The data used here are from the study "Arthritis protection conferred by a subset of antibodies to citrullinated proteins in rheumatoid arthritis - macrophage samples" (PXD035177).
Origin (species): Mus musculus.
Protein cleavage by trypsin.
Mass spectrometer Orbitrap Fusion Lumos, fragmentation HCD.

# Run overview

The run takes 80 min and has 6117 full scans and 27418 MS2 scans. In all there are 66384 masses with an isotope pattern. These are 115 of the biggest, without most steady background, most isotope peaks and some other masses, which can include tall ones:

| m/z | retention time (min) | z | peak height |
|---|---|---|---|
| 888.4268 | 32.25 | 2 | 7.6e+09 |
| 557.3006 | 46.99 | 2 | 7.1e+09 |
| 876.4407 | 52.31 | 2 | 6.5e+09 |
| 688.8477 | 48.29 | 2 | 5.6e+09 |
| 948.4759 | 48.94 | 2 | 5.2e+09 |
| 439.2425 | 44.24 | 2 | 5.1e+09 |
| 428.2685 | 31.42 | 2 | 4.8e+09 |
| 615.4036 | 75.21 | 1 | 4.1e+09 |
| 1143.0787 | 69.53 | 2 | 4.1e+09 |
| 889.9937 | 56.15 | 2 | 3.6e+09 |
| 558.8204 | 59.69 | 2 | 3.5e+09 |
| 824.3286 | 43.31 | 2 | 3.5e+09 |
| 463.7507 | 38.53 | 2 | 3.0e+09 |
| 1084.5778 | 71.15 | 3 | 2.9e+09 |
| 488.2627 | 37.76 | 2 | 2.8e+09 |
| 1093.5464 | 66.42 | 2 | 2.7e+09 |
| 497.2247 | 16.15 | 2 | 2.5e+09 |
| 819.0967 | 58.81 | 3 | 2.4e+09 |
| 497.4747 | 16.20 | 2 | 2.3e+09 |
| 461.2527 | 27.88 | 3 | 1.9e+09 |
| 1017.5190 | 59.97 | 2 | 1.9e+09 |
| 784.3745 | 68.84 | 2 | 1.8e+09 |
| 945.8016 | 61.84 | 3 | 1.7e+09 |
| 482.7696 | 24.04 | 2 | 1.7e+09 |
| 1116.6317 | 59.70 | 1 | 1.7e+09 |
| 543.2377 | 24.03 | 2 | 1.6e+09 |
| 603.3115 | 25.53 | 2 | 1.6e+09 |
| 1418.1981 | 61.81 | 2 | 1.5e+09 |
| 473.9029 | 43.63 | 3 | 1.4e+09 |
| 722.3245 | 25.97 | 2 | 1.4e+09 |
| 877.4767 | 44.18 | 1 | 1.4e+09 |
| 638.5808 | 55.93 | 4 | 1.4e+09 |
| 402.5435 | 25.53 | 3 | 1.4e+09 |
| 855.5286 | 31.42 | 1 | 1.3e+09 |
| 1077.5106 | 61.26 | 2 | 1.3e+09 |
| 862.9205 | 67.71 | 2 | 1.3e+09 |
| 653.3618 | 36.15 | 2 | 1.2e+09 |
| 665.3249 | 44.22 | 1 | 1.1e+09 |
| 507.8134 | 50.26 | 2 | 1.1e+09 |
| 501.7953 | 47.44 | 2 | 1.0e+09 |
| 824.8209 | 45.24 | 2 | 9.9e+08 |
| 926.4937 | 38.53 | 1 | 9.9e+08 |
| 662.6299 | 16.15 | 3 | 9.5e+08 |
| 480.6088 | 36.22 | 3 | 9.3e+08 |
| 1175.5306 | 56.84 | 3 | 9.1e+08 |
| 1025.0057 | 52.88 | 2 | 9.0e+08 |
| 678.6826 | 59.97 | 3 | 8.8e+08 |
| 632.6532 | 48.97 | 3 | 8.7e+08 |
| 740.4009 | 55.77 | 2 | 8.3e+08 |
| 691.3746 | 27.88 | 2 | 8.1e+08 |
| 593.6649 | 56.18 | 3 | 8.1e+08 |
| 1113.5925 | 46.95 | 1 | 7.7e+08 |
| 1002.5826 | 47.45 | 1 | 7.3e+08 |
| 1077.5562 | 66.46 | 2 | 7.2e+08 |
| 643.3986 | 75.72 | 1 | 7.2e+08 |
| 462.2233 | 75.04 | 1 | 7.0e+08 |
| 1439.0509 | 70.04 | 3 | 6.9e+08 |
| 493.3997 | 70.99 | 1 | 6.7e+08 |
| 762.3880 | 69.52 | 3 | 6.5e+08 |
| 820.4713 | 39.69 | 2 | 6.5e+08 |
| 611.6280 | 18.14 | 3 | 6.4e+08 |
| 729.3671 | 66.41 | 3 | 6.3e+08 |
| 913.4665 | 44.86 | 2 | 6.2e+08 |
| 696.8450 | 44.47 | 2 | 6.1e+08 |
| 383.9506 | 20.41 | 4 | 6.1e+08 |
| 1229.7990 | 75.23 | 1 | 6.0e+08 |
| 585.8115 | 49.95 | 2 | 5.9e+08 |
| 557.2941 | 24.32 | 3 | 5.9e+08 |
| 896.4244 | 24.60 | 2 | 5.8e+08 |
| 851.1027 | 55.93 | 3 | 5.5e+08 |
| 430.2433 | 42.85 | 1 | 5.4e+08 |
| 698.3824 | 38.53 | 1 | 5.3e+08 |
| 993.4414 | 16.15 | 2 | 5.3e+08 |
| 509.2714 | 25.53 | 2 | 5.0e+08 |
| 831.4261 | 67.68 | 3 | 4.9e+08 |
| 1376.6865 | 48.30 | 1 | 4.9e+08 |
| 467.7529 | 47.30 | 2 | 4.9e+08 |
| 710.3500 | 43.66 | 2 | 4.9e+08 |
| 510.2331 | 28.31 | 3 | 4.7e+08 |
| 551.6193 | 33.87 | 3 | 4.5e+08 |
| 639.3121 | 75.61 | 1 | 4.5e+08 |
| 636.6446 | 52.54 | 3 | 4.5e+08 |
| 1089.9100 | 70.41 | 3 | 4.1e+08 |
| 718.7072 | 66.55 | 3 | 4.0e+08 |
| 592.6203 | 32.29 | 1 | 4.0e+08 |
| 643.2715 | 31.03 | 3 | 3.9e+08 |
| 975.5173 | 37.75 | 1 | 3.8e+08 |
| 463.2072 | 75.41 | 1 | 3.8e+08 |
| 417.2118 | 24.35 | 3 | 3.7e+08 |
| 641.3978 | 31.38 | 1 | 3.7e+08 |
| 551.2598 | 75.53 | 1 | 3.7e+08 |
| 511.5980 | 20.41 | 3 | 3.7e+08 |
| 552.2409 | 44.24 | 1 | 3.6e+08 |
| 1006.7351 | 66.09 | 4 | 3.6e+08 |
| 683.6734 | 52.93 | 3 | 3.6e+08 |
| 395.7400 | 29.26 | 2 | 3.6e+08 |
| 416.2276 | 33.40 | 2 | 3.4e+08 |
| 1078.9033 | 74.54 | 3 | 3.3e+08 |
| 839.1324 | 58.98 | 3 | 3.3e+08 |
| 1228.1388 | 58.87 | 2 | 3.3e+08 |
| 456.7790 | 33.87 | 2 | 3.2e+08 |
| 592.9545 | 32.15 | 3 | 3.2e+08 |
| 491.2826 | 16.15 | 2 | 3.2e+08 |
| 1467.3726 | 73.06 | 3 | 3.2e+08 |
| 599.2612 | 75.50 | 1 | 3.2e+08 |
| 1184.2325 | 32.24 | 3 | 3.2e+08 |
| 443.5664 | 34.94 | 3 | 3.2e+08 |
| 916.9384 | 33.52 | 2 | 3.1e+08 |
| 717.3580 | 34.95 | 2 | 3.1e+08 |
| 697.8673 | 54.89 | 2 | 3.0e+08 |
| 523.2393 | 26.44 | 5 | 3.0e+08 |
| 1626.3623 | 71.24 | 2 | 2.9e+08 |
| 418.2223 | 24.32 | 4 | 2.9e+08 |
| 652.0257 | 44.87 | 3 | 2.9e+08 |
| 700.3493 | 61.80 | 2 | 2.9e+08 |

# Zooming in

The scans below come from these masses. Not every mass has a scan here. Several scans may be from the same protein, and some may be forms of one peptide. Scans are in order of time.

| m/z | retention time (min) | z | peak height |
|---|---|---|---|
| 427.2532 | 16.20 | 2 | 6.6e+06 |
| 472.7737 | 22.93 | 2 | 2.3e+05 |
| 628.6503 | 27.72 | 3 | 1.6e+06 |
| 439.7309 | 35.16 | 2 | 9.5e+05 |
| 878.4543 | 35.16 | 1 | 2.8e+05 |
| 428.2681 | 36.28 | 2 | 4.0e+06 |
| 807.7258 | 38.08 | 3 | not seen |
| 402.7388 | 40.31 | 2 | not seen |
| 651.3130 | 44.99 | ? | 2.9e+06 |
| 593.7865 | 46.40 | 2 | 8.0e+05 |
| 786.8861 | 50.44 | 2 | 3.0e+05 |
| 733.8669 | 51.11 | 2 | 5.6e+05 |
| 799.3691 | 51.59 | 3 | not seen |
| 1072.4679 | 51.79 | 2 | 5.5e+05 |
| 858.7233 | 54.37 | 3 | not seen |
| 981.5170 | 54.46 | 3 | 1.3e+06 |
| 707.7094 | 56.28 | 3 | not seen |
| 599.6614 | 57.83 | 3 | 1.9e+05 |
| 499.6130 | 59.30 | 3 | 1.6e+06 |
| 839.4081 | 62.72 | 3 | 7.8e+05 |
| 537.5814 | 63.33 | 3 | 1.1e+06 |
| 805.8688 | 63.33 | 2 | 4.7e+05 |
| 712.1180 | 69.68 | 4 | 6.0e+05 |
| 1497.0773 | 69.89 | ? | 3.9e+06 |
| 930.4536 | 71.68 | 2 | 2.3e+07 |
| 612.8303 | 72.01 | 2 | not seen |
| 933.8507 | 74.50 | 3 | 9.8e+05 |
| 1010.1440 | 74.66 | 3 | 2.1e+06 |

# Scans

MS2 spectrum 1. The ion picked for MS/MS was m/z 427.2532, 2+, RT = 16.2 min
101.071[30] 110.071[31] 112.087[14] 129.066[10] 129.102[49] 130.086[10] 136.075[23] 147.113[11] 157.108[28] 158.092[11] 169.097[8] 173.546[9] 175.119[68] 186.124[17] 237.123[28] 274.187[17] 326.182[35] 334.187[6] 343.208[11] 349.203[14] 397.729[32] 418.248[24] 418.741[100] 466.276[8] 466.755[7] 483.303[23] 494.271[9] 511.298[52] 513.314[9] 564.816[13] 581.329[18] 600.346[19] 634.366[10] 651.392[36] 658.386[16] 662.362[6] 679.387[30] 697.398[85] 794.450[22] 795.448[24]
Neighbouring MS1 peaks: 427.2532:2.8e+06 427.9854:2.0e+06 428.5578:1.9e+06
Peptide: GVPTPRAR
Est. probability: 0.85
Labelled peaks: 129.10 [a2] | 158.09 [y1-17] | 175.12 [y1] | 349.20 [y6(2+)] | 418.25 [precursor-18(2+)] | 418.74 [precursor-17(2+)] | 600.35 [y5] | 662.36 [b7-17] | 679.39 [b7] | 697.40 [y6]

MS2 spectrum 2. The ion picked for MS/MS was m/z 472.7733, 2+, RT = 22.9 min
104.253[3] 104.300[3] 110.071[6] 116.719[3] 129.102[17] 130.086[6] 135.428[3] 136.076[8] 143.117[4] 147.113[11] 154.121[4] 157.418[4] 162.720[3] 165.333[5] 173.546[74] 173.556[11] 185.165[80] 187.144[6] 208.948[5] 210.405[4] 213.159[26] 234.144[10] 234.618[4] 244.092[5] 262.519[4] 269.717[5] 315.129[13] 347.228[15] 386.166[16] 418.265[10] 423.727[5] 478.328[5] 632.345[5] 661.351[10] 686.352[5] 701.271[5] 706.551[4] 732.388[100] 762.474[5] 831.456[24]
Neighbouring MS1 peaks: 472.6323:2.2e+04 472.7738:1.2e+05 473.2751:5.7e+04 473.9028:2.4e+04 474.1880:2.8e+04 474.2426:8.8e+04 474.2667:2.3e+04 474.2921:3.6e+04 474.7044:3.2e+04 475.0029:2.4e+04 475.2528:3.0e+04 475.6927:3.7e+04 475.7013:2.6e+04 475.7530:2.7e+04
Peptide: IVANEAISK
Est. probability: 0.99
Labelled peaks: 129.10 [y1-18] | 130.09 [y1-17] | 147.11 [y1] | 185.17 [a2] | 213.16 [b2] | 234.14 [y2] | 244.09 [internal-NE] | 315.13 [internal-ANE] | 347.23 [y3] | 386.17 [internal-ANEA] | 418.27 [y4] | 661.35 [y6] | 732.39 [y7] | 831.46 [y8]

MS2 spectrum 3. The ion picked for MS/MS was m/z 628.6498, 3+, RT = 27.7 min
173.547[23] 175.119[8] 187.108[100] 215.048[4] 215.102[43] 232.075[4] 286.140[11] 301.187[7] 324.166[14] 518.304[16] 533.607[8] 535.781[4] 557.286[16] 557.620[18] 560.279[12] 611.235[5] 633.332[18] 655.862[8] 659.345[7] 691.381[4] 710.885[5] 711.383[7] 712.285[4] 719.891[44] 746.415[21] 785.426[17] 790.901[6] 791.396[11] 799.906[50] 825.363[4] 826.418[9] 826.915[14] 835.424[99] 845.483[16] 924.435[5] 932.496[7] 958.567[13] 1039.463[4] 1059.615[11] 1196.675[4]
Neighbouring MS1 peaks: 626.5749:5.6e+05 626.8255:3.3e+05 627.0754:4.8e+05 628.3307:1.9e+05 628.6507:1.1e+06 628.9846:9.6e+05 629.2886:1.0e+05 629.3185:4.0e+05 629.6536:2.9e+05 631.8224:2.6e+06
Peptide: DVAC[Carbamidomethyl]GANHTLVLDSQKR
Est. probability: 0.99
Labelled peaks: 175.12 [y1] | 187.11 [a2] | 215.10 [b2] | 232.08 [internal-AC[Carbamidomethyl]] | 286.14 [b3] | 518.30 [y4] | 533.61 [y14(3+)] | 557.29 [y15(3+)] | 557.62 [y15(3+) iso1] | 633.33 [y5] | 655.86 [y11(2+)] | 691.38 [y12(2+)] | 710.89 [y13-18(2+)] | 711.38 [y13-17(2+)] | 719.89 [y13(2+)] | 746.42 [y6] | 790.90 [y14-18(2+)] | 791.40 [y14-17(2+)] | 799.91 [y14(2+)] | 826.42 [y15-18(2+)] | 826.92 [y15-17(2+)] | 835.42 [y15(2+)] | 845.48 [y7] | 958.57 [y8] | 1039.46 [b10] | 1059.62 [y9] | 1196.68 [y10]

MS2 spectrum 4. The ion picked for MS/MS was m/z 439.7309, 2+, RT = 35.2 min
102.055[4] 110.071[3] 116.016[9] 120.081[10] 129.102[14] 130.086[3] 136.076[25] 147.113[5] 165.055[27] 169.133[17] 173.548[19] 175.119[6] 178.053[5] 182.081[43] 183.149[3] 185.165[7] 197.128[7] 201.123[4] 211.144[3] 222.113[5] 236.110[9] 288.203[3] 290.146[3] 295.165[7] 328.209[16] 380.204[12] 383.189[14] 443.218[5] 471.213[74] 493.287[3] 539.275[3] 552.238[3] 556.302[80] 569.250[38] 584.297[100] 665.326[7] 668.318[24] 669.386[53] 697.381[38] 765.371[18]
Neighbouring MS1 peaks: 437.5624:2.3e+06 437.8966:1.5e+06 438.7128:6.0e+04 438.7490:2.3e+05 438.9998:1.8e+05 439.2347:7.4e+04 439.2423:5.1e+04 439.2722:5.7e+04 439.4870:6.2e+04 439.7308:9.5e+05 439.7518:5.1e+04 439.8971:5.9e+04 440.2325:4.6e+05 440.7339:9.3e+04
Peptide: IPVSFC[Carbamidomethyl]R
Est. probability: 0.95
Labelled peaks: 120.08 [imm(F)] | 175.12 [y1] | 183.15 [a2] | 211.14 [b2] | 383.19 [y6(2+)] | 569.25 [y4] | 668.32 [y5] | 765.37 [y6]

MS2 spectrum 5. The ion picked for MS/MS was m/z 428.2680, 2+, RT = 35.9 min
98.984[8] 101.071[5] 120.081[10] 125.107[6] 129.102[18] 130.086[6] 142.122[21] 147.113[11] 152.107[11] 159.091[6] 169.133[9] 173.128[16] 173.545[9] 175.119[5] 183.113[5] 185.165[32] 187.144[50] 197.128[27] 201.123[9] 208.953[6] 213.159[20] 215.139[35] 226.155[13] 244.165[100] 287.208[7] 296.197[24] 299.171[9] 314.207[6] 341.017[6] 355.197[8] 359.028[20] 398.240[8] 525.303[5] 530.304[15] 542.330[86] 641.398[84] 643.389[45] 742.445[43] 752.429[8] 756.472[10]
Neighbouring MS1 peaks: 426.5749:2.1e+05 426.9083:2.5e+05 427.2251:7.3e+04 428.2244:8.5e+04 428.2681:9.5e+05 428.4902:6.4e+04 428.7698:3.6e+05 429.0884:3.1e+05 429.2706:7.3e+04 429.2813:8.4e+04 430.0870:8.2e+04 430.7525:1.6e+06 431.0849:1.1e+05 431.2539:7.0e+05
Peptide: LTVLGQPK
Est. probability: 0.99
Labelled peaks: 101.07 [imm(Q)] | 129.10 [y1-18] | 130.09 [y1-17] | 147.11 [y1] | 173.13 [internal-TV-28] | 183.11 [internal-TV-18] | 185.17 [internal-VL-28] | 187.14 [a2] | 197.13 [b2-18] | 201.12 [internal-TV] | 213.16 [internal-VL] | 215.14 [b2] | 226.16 [y2-18] | 244.17 [y2] | 296.20 [b3-18] | 299.17 [internal-LGQ] | 314.21 [b3] | 355.20 [y3-17] | 398.24 [internal-VLGQ] | 525.30 [y5-17] | 542.33 [y5] | 641.40 [y6] | 742.45 [y7]

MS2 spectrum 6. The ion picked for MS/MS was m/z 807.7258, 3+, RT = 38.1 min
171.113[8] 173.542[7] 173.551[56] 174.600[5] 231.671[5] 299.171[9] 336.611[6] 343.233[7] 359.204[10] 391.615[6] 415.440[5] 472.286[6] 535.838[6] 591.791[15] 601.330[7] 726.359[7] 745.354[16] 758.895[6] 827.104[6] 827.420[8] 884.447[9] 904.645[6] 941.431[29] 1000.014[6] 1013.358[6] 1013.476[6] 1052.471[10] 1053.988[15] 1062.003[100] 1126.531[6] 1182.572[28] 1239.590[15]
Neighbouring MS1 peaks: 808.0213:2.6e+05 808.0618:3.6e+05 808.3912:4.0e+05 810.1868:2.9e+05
Peptide: GLQPALDRSEGDPSNGPEELPSR
Est. probability: 0.90
Labelled peaks: 171.11 [b2] | 299.17 [b3] | 359.20 [y3] | 472.29 [y4] | 591.79 [y11(2+)] | 601.33 [y5] | 827.42 [y7] | 884.45 [y8] | 1013.48 [y19(2+)] | 1062.00 [y20(2+)] | 1182.57 [y11] | 1239.59 [b12]

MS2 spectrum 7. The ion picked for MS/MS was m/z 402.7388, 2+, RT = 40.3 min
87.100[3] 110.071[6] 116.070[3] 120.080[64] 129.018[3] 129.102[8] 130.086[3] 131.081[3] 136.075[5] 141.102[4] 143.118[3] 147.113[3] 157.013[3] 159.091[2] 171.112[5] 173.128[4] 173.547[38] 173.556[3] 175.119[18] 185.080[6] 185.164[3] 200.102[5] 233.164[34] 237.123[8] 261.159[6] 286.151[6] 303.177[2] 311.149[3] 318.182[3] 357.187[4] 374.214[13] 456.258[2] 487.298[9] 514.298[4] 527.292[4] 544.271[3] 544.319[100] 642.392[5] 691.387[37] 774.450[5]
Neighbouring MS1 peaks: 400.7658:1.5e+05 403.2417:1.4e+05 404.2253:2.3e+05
Peptide: LFGLAQR
Est. probability: 0.99
Labelled peaks: 120.08 [imm(F)] | 143.12 [internal-GL-28] | 171.11 [internal-GL] | 175.12 [y1] | 200.10 [internal-AQ] | 233.16 [a2] | 261.16 [b2] | 286.15 [y2-17] | 303.18 [y2] | 318.18 [b3] | 357.19 [y3-17] | 374.21 [y3] | 487.30 [y4] | 527.29 [y5-17] | 544.32 [y5] | 691.39 [y6]

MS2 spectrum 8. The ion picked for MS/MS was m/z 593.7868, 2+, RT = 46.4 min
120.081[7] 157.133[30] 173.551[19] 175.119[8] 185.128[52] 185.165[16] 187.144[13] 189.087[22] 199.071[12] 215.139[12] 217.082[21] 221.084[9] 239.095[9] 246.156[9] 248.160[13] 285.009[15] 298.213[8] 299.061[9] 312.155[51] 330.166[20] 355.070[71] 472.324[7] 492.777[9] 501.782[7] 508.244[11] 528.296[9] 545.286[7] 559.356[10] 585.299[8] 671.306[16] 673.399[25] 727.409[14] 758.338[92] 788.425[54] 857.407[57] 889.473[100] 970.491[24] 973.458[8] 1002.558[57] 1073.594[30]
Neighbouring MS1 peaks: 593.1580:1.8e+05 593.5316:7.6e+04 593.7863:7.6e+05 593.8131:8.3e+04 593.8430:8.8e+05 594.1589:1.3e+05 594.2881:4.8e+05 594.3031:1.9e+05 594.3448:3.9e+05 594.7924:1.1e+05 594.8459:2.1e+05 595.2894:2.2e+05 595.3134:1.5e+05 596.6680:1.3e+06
Peptide: DTLVSYMETK
Est. probability: 0.99
Labelled peaks: 189.09 [a2] | 199.07 [b2-18] | 217.08 [b2] | 248.16 [y2] | 312.16 [b3-18] | 330.17 [b3] | 508.24 [y4] | 671.31 [y5] | 758.34 [y6] | 857.41 [y7] | 970.49 [y8]
Another precursor seems to contribute: IALTDNSLIAR, 2+, precursor 593.84. Ions: 175.12 [y1] | 185.13 [b2] | 246.16 [y2] | 298.21 [b3] | 472.32 [y4] | 559.36 [y5] | 673.40 [y6] | 788.43 [y7] | 889.47 [y8] | 1002.56 [y9] | 1073.59 [y10]

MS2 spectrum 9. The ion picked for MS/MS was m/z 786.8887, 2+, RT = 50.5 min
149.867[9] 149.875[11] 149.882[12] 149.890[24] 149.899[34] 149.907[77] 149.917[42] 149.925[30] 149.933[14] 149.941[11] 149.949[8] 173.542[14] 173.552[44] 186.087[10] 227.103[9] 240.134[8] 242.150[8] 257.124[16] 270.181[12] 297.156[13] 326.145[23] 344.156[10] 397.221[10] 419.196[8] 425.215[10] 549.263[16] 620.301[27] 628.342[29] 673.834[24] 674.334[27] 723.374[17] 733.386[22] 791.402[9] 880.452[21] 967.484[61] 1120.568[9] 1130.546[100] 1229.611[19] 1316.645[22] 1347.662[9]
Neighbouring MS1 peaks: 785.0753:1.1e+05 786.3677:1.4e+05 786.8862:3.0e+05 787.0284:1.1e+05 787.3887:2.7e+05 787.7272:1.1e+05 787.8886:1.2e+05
Peptide: AGQSVYSFLATEGSR
Est. probability: 0.99
Labelled peaks: 257.12 [b3] | 326.15 [b4-18] | 344.16 [b4] | 425.22 [b5-18] | 549.26 [y5] | 620.30 [y6] | 733.39 [y7] | 880.45 [y8] | 967.48 [y9] | 1130.55 [y10] | 1229.61 [y11] | 1316.65 [y12]

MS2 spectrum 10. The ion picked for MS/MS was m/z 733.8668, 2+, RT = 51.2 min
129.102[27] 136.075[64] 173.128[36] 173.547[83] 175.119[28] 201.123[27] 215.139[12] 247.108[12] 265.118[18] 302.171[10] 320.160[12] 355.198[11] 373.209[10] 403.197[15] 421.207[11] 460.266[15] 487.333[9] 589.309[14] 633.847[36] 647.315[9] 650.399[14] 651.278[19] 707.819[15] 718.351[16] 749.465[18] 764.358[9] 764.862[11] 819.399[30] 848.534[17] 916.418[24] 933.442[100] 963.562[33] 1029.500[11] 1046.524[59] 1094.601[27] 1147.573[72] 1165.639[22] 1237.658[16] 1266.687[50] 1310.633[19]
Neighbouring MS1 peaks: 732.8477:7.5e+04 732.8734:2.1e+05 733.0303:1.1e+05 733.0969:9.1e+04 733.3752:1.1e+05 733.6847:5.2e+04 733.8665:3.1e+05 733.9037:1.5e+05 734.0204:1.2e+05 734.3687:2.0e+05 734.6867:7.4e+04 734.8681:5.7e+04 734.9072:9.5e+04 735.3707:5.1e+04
Peptide: GVYTLNTEEWVR
Est. probability: 0.99
Labelled peaks: 129.10 [a2] | 136.08 [imm(Y)] | 175.12 [y1] | 215.14 [internal-TL] | 247.11 [internal-YT-18] | 265.12 [internal-YT] | 320.16 [b3] | 403.20 [b4-18] | 421.21 [b4] | 460.27 [y3] | 589.31 [y4] | 718.35 [y5] | 819.40 [y6] | 916.42 [y7-17] | 933.44 [y7] | 1029.50 [y8-17] | 1046.52 [y8] | 1147.57 [y9] | 1310.63 [y10]

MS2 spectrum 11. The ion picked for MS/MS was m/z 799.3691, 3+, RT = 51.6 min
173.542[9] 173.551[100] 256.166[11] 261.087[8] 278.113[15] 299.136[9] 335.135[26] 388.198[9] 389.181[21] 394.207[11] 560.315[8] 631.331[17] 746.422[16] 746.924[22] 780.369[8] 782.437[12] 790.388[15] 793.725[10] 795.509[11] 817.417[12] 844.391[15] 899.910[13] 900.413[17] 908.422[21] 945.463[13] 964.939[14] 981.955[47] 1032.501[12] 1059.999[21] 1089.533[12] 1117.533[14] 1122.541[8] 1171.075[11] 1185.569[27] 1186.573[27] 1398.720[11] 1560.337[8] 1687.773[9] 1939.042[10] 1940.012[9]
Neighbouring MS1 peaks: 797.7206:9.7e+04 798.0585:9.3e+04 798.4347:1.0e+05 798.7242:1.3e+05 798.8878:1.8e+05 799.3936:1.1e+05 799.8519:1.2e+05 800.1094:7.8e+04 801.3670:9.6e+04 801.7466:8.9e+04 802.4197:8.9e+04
Peptide: no peptide assigned

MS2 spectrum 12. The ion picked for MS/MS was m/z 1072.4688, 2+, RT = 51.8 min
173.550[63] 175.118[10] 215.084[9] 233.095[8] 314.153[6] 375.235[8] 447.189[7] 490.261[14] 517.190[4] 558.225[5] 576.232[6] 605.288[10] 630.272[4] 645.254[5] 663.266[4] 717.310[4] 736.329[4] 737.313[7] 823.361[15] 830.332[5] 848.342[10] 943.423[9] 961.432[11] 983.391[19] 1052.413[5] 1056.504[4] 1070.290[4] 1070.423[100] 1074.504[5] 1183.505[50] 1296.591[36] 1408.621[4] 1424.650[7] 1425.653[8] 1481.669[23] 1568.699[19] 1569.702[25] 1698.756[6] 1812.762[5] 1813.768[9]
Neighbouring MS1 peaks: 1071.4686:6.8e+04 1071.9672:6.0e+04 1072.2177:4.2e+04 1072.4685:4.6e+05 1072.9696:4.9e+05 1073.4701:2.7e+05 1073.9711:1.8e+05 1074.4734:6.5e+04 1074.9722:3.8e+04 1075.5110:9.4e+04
Peptide: no reliable match

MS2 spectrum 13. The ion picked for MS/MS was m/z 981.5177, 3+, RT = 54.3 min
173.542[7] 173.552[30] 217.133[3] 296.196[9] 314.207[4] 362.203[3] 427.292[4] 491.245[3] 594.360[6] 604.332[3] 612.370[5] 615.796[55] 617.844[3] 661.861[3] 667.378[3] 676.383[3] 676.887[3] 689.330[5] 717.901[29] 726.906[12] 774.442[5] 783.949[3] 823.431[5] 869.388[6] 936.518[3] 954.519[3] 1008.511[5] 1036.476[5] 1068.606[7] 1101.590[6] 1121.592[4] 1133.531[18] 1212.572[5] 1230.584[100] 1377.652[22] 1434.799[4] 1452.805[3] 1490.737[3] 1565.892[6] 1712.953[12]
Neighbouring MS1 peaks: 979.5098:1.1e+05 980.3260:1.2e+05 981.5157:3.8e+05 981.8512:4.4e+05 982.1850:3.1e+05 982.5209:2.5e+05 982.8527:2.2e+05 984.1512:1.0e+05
Peptide: LTVLGQPK[Carbamidomethyl]SSPSVTLFPPSSEELETNK
Est. probability: 0.70
Labelled peaks: 296.20 [b3-18] | 314.21 [b3] | 362.20 [y3] | 427.29 [b4] | 491.25 [y4] | 594.36 [b6-18] | 604.33 [y5] | 612.37 [b6] | 615.80 [y11(2+)] | 617.84 [b12-18(2+)] | 667.38 [b13-18(2+)] | 676.38 [b13(2+)] | 676.89 [b13(2+) iso1] | 689.33 [y12(2+)] | 717.90 [b14-18(2+)] | 726.91 [b14(2+)] | 774.44 [b15-18(2+)] | 1036.48 [y9] | 1068.61 [b10] | 1133.53 [y10] | 1212.57 [y11-18] | 1230.58 [y11] | 1377.65 [y12] | 1434.80 [b14-18] | 1452.81 [b14] | 1490.74 [y13] | 1565.89 [b15] | 1712.95 [b16]

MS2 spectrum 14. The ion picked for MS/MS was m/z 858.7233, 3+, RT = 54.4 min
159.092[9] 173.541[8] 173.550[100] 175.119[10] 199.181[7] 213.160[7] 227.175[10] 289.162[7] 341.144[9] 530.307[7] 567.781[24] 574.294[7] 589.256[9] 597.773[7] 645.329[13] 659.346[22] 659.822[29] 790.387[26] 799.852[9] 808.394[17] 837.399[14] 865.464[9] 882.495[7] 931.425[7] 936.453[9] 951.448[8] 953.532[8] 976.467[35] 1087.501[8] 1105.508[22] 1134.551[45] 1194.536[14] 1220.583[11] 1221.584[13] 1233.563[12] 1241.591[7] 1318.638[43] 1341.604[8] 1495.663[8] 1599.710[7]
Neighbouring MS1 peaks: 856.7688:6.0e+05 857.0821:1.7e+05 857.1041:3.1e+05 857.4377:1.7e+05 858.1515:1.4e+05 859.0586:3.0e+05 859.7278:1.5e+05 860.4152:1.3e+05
Peptide: IVVHC[Carbamidomethyl]NNNQDFQEWMEQLNR
Est. probability: 0.99
Labelled peaks: 159.09 [imm(W)] | 175.12 [y1] | 213.16 [b2] | 289.16 [y2] | 530.31 [y4] | 589.26 [b10-17(2+)] | 597.77 [b10(2+)] | 659.35 [y5] | 790.39 [y6] | 799.85 [b13(2+)] | 837.40 [b7] | 951.45 [b8] | 976.47 [y7] | 1087.50 [y8-18] | 1105.51 [y8] | 1194.54 [b10] | 1233.56 [y9] | 1341.60 [b11] | 1495.66 [y11]

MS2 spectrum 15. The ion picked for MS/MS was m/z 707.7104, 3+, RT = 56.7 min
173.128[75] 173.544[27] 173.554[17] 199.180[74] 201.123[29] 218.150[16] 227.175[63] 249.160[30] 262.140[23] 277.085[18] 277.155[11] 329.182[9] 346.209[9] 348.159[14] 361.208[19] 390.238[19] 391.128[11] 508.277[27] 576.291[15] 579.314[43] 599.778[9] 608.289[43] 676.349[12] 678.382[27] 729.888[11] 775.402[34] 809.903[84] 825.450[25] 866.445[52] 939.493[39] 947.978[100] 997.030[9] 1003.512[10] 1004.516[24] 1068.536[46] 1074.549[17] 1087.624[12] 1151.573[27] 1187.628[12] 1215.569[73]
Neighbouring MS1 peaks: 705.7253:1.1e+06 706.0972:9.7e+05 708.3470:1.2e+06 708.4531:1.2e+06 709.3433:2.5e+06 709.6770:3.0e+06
Peptide: ILYIC[Carbamidomethyl]ENQPLRDFIQAK
Est. probability: 0.99
Labelled peaks: 199.18 [a2] | 201.12 [y2-17] | 218.15 [y2] | 227.18 [b2] | 249.16 [internal-LY-28] | 277.16 [internal-LY] | 329.18 [y3-17] | 346.21 [y3] | 390.24 [b3] | 729.89 [y12(2+)] | 809.90 [y13(2+)] | 866.45 [y14(2+)] | 947.98 [y15(2+)] | 1004.52 [y16(2+)] | 1087.62 [y9]
Another precursor seems to contribute: TVM[Oxidation]ENFVAFVDK, 2+, precursor 708.35. Ions: 262.14 [y2] | 348.16 [b3] | 361.21 [y3] | 508.28 [y4] | 579.31 [y5] | 678.38 [y6] | 825.45 [y7] | 939.49 [y8] | 1068.54 [y9] | 1215.57 [y10]

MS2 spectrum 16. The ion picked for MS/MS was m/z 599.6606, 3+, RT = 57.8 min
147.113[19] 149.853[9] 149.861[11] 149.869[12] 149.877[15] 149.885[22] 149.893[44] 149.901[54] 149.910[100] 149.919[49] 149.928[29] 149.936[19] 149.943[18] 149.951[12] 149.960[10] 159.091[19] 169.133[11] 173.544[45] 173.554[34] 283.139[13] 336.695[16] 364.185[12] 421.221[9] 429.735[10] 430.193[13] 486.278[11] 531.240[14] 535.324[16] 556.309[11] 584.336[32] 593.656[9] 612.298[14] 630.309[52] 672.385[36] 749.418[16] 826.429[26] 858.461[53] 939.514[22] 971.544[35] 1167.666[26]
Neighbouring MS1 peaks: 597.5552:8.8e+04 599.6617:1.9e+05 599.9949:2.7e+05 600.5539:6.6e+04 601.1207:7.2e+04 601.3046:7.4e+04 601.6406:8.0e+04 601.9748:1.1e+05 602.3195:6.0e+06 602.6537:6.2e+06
Peptide: N[Deamidated]GKETVPVLWHFLQK
Est. probability: 0.95
Labelled peaks: 147.11 [y1] | 159.09 [imm(W)] | 283.14 [b3-18] | 336.70 [y5(2+)] | 364.19 [b7(2+)] | 421.22 [y6-17(2+)] | 429.74 [y6(2+)] | 430.19 [b4] | 486.28 [y7(2+)] | 531.24 [b5] | 535.32 [y4] | 584.34 [y9(2+)] | 593.66 [precursor-18(3+)] | 612.30 [b6-18] | 630.31 [b6] | 672.39 [y5] | 826.43 [b8] | 858.46 [y6] | 939.51 [b9] | 971.54 [y7] | 1167.67 [y9]

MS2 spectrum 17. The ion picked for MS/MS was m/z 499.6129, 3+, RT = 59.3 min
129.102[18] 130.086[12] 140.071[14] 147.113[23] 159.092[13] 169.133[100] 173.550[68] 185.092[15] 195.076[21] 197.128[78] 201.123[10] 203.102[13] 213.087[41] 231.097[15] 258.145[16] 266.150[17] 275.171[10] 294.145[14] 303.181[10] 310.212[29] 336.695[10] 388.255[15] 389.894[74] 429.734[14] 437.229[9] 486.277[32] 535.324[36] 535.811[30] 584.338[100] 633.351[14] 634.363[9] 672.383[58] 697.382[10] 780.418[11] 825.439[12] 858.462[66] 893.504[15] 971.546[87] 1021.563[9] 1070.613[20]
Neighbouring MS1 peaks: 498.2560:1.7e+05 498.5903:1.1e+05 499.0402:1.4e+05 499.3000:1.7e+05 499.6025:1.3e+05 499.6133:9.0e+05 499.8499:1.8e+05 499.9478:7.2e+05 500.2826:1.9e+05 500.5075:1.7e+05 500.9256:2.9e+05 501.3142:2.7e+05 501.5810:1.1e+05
Compared with scan 16, this peptide measures about 300.14 Da lighter. Shared peaks include that scan's y4, y5, y5(2+), y6, y6(2+), y7, y7(2+) and y9(2+). Moved by the same mass: scan 16's b5 to 231.10 (b2 here).
Peptide: ETVPVLWHFLQK
Est. probability: 0.99
Labelled peaks: 129.10 [y1-18] | 130.09 [y1-17] | 147.11 [y1] | 159.09 [imm(W)] | 169.13 [internal-VP-28] | 197.13 [internal-VP] | 201.12 [internal-TV] | 203.10 [a2] | 213.09 [b2-18] | 231.10 [b2] | 258.15 [y2-17] | 275.17 [y2] | 310.21 [internal-PVL] | 336.70 [y5(2+)] | 388.26 [y3] | 389.89 [y9(3+)] | 429.73 [y6(2+)] | 437.23 [internal-LWH] | 486.28 [y7(2+)] | 535.32 [y4] | 535.81 [y8(2+)] | 584.34 [y9(2+)] | 633.35 [internal-PVLWH] | 672.38 [y5] | 780.42 [internal-PVLWHF] | 858.46 [y6] | 971.55 [y7] | 1070.61 [y8]

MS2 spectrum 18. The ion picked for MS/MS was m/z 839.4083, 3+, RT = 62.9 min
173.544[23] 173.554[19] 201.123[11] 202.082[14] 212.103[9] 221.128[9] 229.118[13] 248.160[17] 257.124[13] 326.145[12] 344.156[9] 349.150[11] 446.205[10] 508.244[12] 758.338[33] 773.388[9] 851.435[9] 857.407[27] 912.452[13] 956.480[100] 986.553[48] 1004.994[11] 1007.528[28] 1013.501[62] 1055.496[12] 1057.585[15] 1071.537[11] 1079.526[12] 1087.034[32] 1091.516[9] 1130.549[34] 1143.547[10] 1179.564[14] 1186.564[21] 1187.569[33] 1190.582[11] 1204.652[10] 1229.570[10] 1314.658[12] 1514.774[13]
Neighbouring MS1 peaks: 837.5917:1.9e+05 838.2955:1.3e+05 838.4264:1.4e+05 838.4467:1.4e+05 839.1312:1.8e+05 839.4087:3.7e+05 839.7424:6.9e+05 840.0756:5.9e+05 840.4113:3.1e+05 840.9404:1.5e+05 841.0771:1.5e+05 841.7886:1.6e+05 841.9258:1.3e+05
Relative to scan 8, this peptide measures about 1329.64 Da heavier. The peaks in common include that scan's y2, y4, y6 and y7.
Peptide: AANSFNPNWSLKDTLVSYMETK
Est. probability: 0.99
Labelled peaks: 201.12 [internal-SL] | 202.08 [internal-NS] | 212.10 [internal-NP] | 248.16 [y2] | 257.12 [b3] | 326.15 [b4-18] | 344.16 [b4] | 349.15 [internal-NSF] | 446.21 [internal-SFNP] | 508.24 [y4] | 758.34 [y6] | 857.41 [y7] | 956.48 [y16(2+)] | 1004.99 [b18(2+)] | 1013.50 [y17(2+)] | 1071.54 [y9] | 1087.03 [y18(2+)] | 1130.55 [y19(2+)] | 1186.56 [y10] | 1187.57 [y20(2+)] | 1314.66 [y11] | 1514.77 [y13]

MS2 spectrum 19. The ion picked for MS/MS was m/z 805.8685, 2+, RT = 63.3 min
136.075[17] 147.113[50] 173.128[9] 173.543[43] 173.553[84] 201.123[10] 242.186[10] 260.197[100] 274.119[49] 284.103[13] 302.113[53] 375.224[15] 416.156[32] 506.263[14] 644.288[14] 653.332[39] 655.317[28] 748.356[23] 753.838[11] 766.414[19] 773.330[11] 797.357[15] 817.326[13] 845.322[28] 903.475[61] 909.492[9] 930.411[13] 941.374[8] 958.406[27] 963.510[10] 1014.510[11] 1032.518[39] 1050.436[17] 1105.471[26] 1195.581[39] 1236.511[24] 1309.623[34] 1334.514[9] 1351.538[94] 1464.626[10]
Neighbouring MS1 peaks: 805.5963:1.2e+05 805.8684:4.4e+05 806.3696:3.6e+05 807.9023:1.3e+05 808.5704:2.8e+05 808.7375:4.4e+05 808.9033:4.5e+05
Peptide: DWNYEHLFMDIK
Est. probability: 0.99
Labelled peaks: 136.08 [imm(Y)] | 147.11 [y1] | 242.19 [y2-18] | 260.20 [y2] | 274.12 [a2] | 284.10 [b2-18] | 302.11 [b2] | 375.22 [y3] | 416.16 [b3] | 506.26 [y4] | 653.33 [y5] | 655.32 [y10(2+)] | 748.36 [y11(2+)] | 766.41 [y6] | 797.36 [precursor-17(2+)] | 817.33 [a6] | 845.32 [b6] | 903.48 [y7] | 930.41 [a7] | 941.37 [b7-17] | 958.41 [b7] | 1014.51 [y8-18] | 1032.52 [y8] | 1105.47 [b8] | 1195.58 [y9] | 1236.51 [b9] | 1309.62 [y10] | 1334.51 [b10-17] | 1351.54 [b10] | 1464.63 [b11]

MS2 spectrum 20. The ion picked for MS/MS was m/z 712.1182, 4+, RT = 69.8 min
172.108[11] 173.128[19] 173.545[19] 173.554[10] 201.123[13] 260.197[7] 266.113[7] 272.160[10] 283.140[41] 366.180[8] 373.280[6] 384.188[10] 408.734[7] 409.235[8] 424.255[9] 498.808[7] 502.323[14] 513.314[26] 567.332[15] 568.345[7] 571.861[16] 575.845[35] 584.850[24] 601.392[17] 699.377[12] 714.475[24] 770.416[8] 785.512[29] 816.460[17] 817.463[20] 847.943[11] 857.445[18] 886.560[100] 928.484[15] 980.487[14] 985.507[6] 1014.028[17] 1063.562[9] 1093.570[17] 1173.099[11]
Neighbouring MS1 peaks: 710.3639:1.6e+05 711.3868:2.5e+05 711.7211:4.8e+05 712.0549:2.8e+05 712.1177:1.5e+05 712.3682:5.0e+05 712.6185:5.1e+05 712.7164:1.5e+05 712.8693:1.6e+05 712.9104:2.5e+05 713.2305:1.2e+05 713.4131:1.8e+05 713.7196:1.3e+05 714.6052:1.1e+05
Peptide: SLAVMSMVGYILGLGDRHPSNLMLDR
Est. probability: 0.60
Labelled peaks: 173.13 [a2] | 201.12 [b2] | 272.16 [b3] | 1014.03 [y18(2+)] | 1063.56 [y19(2+)]

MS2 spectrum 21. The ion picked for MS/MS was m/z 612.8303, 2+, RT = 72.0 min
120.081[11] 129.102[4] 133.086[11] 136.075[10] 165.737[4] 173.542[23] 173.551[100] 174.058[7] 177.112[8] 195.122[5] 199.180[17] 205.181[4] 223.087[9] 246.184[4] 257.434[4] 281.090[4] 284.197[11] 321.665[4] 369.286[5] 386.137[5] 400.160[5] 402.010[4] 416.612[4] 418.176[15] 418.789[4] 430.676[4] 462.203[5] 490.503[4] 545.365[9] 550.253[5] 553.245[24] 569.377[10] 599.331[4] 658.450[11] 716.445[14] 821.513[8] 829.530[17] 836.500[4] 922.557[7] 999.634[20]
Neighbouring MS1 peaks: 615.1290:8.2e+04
Peptide: [Acetyl]-METYLSLVVK
Est. probability: 0.90
Labelled peaks: 129.10 [y1-18] | 136.08 [imm(Y)] | 174.06 [b1] | 246.18 [y2] | 386.14 [b3-18] | 545.37 [y5] | 658.45 [y6] | 821.51 [y7] | 922.56 [y8]

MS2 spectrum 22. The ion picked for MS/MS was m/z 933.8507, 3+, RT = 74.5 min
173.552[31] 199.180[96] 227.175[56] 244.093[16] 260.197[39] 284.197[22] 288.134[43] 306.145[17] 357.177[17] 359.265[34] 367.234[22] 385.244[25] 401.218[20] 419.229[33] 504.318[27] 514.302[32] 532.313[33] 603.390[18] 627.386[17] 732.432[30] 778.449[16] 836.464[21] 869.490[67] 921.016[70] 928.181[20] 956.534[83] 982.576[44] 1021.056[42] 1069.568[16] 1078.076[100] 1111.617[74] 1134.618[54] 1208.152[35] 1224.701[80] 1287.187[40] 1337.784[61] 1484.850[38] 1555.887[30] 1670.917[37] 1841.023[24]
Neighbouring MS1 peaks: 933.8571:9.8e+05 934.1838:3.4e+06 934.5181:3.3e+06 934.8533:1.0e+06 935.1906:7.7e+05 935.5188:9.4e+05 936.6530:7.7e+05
Peptide: LLGTFLNEAGLDAFLLELHEMIVLK
Est. probability: 0.99
Labelled peaks: 199.18 [a2] | 227.18 [b2] | 244.09 [internal-NE] | 260.20 [y2] | 284.20 [b3] | 288.13 [internal-GTF-18] | 306.15 [internal-GTF] | 357.18 [internal-LNE] | 359.27 [y3] | 367.23 [b4-18] | 385.24 [b4] | 419.23 [internal-LGTF] | 504.32 [a5] | 514.30 [b5-18] | 532.31 [b5] | 603.39 [y5] | 627.39 [b6-18] | 732.43 [y6] | 778.45 [y13(2+)] | 869.49 [y7] | 921.02 [y16(2+)] | 928.18 [precursor-17(3+)] | 956.53 [y17(2+)] | 982.58 [y8] | 1021.06 [y18(2+)] | 1069.57 [y19-17(2+)] | 1078.08 [y19(2+)] | 1111.62 [y9] | 1134.62 [y20(2+)] | 1208.15 [y21(2+)] | 1224.70 [y10] | 1287.19 [y23(2+)] | 1337.78 [y11] | 1484.85 [y12] | 1555.89 [y13] | 1670.92 [y14] | 1841.02 [y16]

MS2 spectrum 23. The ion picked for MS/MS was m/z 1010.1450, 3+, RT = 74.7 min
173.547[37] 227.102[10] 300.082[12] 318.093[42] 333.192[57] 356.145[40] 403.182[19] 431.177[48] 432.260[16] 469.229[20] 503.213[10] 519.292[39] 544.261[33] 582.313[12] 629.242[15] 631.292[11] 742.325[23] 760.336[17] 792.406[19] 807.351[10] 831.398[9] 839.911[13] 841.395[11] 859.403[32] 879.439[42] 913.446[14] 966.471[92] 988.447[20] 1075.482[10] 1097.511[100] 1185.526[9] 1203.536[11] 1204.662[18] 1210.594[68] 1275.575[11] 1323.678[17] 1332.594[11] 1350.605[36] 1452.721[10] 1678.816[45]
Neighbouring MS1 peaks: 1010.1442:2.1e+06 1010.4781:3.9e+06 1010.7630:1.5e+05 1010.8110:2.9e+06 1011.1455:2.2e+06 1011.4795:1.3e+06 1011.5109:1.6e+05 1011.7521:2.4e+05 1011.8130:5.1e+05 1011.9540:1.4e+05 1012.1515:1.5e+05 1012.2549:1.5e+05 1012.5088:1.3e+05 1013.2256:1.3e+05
Peptide: DSDILSEVESQFPEEILMSSC[Carbamidomethyl]ISVWK
Est. probability: 0.99
Labelled peaks: 227.10 [internal-PE] | 300.08 [b3-18] | 318.09 [b3] | 333.19 [y2] | 356.15 [internal-PEE] | 403.18 [a4] | 431.18 [b4] | 432.26 [y3] | 469.23 [internal-PEEI] | 503.21 [internal-FPEE] | 519.29 [y4] | 544.26 [b5] | 582.31 [internal-PEEIL] | 631.29 [b6] | 742.33 [b7-18] | 760.34 [b7] | 792.41 [y6] | 831.40 [y14-17(2+)] | 839.91 [y14(2+)] | 841.40 [b8-18] | 859.40 [b8] | 879.44 [y7] | 913.45 [y15(2+)] | 966.47 [y8] | 988.45 [b9] | 1075.48 [b10] | 1097.51 [y9] | 1185.53 [b11-18] | 1203.54 [b11] | 1210.59 [y10] | 1323.68 [y11] | 1332.59 [b12-18] | 1350.61 [b12] | 1452.72 [y12] | 1678.82 [y14]

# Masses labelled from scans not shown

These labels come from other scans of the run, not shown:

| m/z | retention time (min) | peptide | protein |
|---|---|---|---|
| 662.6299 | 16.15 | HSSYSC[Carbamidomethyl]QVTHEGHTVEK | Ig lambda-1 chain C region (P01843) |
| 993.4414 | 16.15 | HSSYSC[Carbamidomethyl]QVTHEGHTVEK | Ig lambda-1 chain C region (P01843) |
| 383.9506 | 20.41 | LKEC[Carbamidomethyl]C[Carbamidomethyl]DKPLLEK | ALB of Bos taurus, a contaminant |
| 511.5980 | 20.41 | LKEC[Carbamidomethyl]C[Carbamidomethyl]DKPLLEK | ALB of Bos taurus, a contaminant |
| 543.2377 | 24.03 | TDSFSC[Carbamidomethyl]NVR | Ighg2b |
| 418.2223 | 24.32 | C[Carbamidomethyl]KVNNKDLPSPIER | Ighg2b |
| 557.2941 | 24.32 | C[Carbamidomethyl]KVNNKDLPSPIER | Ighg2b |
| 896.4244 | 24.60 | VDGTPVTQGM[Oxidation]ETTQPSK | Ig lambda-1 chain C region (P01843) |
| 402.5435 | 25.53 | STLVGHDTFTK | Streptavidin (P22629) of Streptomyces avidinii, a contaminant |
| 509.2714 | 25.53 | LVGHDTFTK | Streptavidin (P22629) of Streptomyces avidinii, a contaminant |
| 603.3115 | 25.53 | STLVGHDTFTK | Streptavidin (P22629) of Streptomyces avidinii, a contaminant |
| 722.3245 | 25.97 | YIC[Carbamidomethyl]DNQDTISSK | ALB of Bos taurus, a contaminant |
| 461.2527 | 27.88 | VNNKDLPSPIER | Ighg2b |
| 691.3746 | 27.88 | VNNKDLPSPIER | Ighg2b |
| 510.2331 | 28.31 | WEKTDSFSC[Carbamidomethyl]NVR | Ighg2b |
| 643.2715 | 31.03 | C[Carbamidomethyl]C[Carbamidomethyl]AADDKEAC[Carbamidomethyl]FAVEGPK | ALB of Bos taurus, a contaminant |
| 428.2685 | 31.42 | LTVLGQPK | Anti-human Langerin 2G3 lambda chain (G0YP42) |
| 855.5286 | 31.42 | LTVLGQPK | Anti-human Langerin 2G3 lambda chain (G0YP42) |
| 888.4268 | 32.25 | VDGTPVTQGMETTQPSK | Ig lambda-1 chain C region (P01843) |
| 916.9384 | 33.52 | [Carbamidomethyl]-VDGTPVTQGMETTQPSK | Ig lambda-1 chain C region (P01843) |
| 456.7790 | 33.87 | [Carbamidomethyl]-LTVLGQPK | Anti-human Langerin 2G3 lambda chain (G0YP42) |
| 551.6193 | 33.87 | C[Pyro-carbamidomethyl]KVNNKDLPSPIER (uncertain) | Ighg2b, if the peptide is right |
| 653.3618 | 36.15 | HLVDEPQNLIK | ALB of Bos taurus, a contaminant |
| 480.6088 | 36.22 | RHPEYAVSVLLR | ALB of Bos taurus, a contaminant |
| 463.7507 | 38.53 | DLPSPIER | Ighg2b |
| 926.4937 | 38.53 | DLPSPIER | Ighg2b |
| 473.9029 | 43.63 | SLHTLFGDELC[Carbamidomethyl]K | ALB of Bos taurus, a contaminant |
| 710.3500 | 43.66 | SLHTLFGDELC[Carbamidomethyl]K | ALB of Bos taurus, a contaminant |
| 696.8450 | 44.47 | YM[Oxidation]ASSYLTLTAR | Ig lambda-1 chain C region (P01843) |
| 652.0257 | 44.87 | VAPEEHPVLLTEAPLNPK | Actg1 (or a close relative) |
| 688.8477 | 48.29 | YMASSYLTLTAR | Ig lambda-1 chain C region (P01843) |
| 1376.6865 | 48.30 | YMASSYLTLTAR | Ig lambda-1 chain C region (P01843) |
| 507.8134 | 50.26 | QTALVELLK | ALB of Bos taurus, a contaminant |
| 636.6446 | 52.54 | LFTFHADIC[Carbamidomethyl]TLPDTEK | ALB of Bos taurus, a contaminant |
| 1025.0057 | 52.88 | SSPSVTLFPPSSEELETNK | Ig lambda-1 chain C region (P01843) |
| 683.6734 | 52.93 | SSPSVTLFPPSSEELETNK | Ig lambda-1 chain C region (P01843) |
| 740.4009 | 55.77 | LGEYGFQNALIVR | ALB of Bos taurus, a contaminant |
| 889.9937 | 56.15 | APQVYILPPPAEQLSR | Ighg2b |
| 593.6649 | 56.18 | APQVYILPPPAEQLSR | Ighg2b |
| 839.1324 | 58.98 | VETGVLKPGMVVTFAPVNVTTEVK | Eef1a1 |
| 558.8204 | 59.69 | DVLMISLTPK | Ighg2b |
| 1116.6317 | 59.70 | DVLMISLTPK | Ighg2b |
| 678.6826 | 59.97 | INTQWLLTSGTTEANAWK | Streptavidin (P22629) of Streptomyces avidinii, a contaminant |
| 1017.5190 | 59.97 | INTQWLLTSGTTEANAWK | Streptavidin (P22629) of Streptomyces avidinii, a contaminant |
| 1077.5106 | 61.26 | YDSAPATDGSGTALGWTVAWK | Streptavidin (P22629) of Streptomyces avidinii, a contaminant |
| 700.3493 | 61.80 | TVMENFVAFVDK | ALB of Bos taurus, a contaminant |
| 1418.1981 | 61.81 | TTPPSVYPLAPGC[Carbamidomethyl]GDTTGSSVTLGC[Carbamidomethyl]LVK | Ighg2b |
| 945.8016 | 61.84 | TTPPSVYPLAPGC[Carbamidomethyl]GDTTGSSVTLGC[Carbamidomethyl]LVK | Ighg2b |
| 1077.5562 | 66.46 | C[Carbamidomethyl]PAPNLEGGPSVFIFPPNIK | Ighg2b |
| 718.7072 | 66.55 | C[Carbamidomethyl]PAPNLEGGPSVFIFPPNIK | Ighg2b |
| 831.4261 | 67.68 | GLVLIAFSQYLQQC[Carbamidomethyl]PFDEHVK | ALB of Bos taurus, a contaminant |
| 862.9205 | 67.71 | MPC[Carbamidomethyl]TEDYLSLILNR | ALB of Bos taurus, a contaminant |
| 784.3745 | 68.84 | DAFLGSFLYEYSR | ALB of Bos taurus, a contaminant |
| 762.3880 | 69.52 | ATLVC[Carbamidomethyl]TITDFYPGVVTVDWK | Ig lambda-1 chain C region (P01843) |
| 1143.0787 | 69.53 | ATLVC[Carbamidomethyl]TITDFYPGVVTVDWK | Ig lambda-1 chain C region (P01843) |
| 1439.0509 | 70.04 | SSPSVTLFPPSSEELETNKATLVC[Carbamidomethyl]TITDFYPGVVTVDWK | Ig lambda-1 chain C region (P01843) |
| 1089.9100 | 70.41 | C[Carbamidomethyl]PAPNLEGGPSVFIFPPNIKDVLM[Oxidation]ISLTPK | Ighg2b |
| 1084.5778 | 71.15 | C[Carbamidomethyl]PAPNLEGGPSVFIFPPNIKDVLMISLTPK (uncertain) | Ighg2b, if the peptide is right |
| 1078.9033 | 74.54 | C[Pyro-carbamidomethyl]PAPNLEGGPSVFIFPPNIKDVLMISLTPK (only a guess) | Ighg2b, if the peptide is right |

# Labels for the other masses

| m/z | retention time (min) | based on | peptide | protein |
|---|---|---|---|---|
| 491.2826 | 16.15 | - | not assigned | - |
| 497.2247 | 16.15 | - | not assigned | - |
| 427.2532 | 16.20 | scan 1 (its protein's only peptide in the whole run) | GVPTPRAR | Khdrbs2 (rests on one peptide) |
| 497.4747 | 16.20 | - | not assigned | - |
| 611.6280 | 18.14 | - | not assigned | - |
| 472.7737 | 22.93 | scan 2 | IVANEAISK | Slfn9 |
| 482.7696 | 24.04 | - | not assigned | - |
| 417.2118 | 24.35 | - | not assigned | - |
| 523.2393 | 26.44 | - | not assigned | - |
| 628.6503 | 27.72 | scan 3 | DVAC[Carbamidomethyl]GANHTLVLDSQKR | Rcc2 |
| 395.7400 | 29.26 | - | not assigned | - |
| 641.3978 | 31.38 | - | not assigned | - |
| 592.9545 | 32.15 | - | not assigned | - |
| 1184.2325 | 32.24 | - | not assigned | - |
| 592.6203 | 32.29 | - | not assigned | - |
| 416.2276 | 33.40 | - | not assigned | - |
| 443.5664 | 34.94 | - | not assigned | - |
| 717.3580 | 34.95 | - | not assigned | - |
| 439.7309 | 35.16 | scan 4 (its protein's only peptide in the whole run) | IPVSFC[Carbamidomethyl]R | Lrch4 (rests on one peptide) |
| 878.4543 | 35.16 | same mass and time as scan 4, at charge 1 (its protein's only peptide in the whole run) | IPVSFC[Carbamidomethyl]R | Lrch4 (rests on one peptide) |
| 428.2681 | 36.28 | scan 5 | LTVLGQPK | Anti-human Langerin 2G3 lambda chain (G0YP42) |
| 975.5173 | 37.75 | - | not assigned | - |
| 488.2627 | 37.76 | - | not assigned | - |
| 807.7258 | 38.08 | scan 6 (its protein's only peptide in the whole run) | GLQPALDRSEGDPSNGPEELPSR | Rftn1 (rests on one peptide) |
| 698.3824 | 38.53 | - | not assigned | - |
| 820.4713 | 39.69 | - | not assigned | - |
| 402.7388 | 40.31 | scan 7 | LFGLAQR | Nfkb2 |
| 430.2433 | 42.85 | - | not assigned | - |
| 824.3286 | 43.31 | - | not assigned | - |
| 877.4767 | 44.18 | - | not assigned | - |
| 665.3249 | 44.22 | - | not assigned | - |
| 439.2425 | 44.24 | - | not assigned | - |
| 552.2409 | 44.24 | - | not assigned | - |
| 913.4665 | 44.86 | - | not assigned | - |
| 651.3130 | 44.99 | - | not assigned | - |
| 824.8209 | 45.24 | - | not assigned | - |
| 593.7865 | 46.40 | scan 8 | DTLVSYMETK | Rnf213 |
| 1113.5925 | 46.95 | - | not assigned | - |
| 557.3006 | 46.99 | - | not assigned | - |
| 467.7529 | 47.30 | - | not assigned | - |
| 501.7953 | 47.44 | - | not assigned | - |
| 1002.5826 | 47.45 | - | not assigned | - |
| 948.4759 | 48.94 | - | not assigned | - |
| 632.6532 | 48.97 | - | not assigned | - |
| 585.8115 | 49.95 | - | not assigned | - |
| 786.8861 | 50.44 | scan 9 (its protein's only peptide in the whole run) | AGQSVYSFLATEGSR | Dhx58 (rests on one peptide) |
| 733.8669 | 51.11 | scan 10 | GVYTLNTEEWVR | Slfn9 |
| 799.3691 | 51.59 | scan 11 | not assigned | - |
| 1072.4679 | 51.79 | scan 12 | not assigned | - |
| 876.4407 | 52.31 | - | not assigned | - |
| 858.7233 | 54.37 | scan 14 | IVVHC[Carbamidomethyl]NNNQDFQEWMEQLNR | Arhgef6 |
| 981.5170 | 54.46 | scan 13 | LTVLGQPK[Carbamidomethyl]SSPSVTLFPPSSEELETNK (uncertain) | Anti-human Langerin 2G3 lambda chain (G0YP42), if the peptide is right |
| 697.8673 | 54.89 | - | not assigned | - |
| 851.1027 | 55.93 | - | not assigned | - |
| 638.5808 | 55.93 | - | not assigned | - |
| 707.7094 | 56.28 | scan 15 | ILYIC[Carbamidomethyl]ENQPLRDFIQAK | Slfn9 |
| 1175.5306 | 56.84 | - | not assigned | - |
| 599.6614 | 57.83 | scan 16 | N[Deamidated]GKETVPVLWHFLQK | Rnf213 |
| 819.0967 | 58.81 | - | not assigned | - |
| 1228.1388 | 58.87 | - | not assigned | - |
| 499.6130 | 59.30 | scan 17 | ETVPVLWHFLQK | Rnf213 |
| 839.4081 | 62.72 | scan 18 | AANSFNPNWSLKDTLVSYMETK | Rnf213 |
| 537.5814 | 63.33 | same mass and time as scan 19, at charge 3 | DWNYEHLFMDIK | Rnf213 |
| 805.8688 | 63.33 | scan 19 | DWNYEHLFMDIK | Rnf213 |
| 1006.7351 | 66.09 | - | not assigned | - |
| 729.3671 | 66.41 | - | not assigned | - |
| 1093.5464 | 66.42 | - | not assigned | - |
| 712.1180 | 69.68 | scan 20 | SLAVMSMVGYILGLGDRHPSNLMLDR (uncertain) | Mtor, if the peptide is right |
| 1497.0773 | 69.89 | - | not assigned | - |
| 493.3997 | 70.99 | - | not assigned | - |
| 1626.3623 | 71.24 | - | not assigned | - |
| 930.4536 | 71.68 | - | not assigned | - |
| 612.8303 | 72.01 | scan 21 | [Acetyl]-METYLSLVVK | Slfn9 |
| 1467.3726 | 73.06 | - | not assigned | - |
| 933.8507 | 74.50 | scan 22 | LLGTFLNEAGLDAFLLELHEMIVLK | Rnf213 |
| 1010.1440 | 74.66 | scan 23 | DSDILSEVESQFPEEILMSSC[Carbamidomethyl]ISVWK | Rnf213 |
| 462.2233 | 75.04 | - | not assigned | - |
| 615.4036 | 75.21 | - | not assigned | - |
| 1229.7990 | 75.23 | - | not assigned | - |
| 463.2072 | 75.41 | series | likely an ethoxylated polymer, one of a series with steps of C2H4O | - |
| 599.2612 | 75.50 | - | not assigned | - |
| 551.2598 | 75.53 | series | likely an ethoxylated polymer, one of a series with steps of C2H4O | - |
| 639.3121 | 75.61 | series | likely an ethoxylated polymer, one of a series with steps of C2H4O | - |
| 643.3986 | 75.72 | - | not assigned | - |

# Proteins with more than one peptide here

- Scans 2, 10, 15 and 21: 4 peptides of Schlafen family member 9 (Slfn9, B1ARD6). These scans cover residues 1-10, 267-275, 336-347 and 627-643 of its 910 residues.
- Scans 8, 16, 17, 18, 19, 22 and 23: 7 peptides of E3 ubiquitin-protein ligase RNF213 (Rnf213, E9Q555). These scans cover residues 4703-4717, 4927-4938, 5059-5083 and 5089-5136 of its 5148 residues.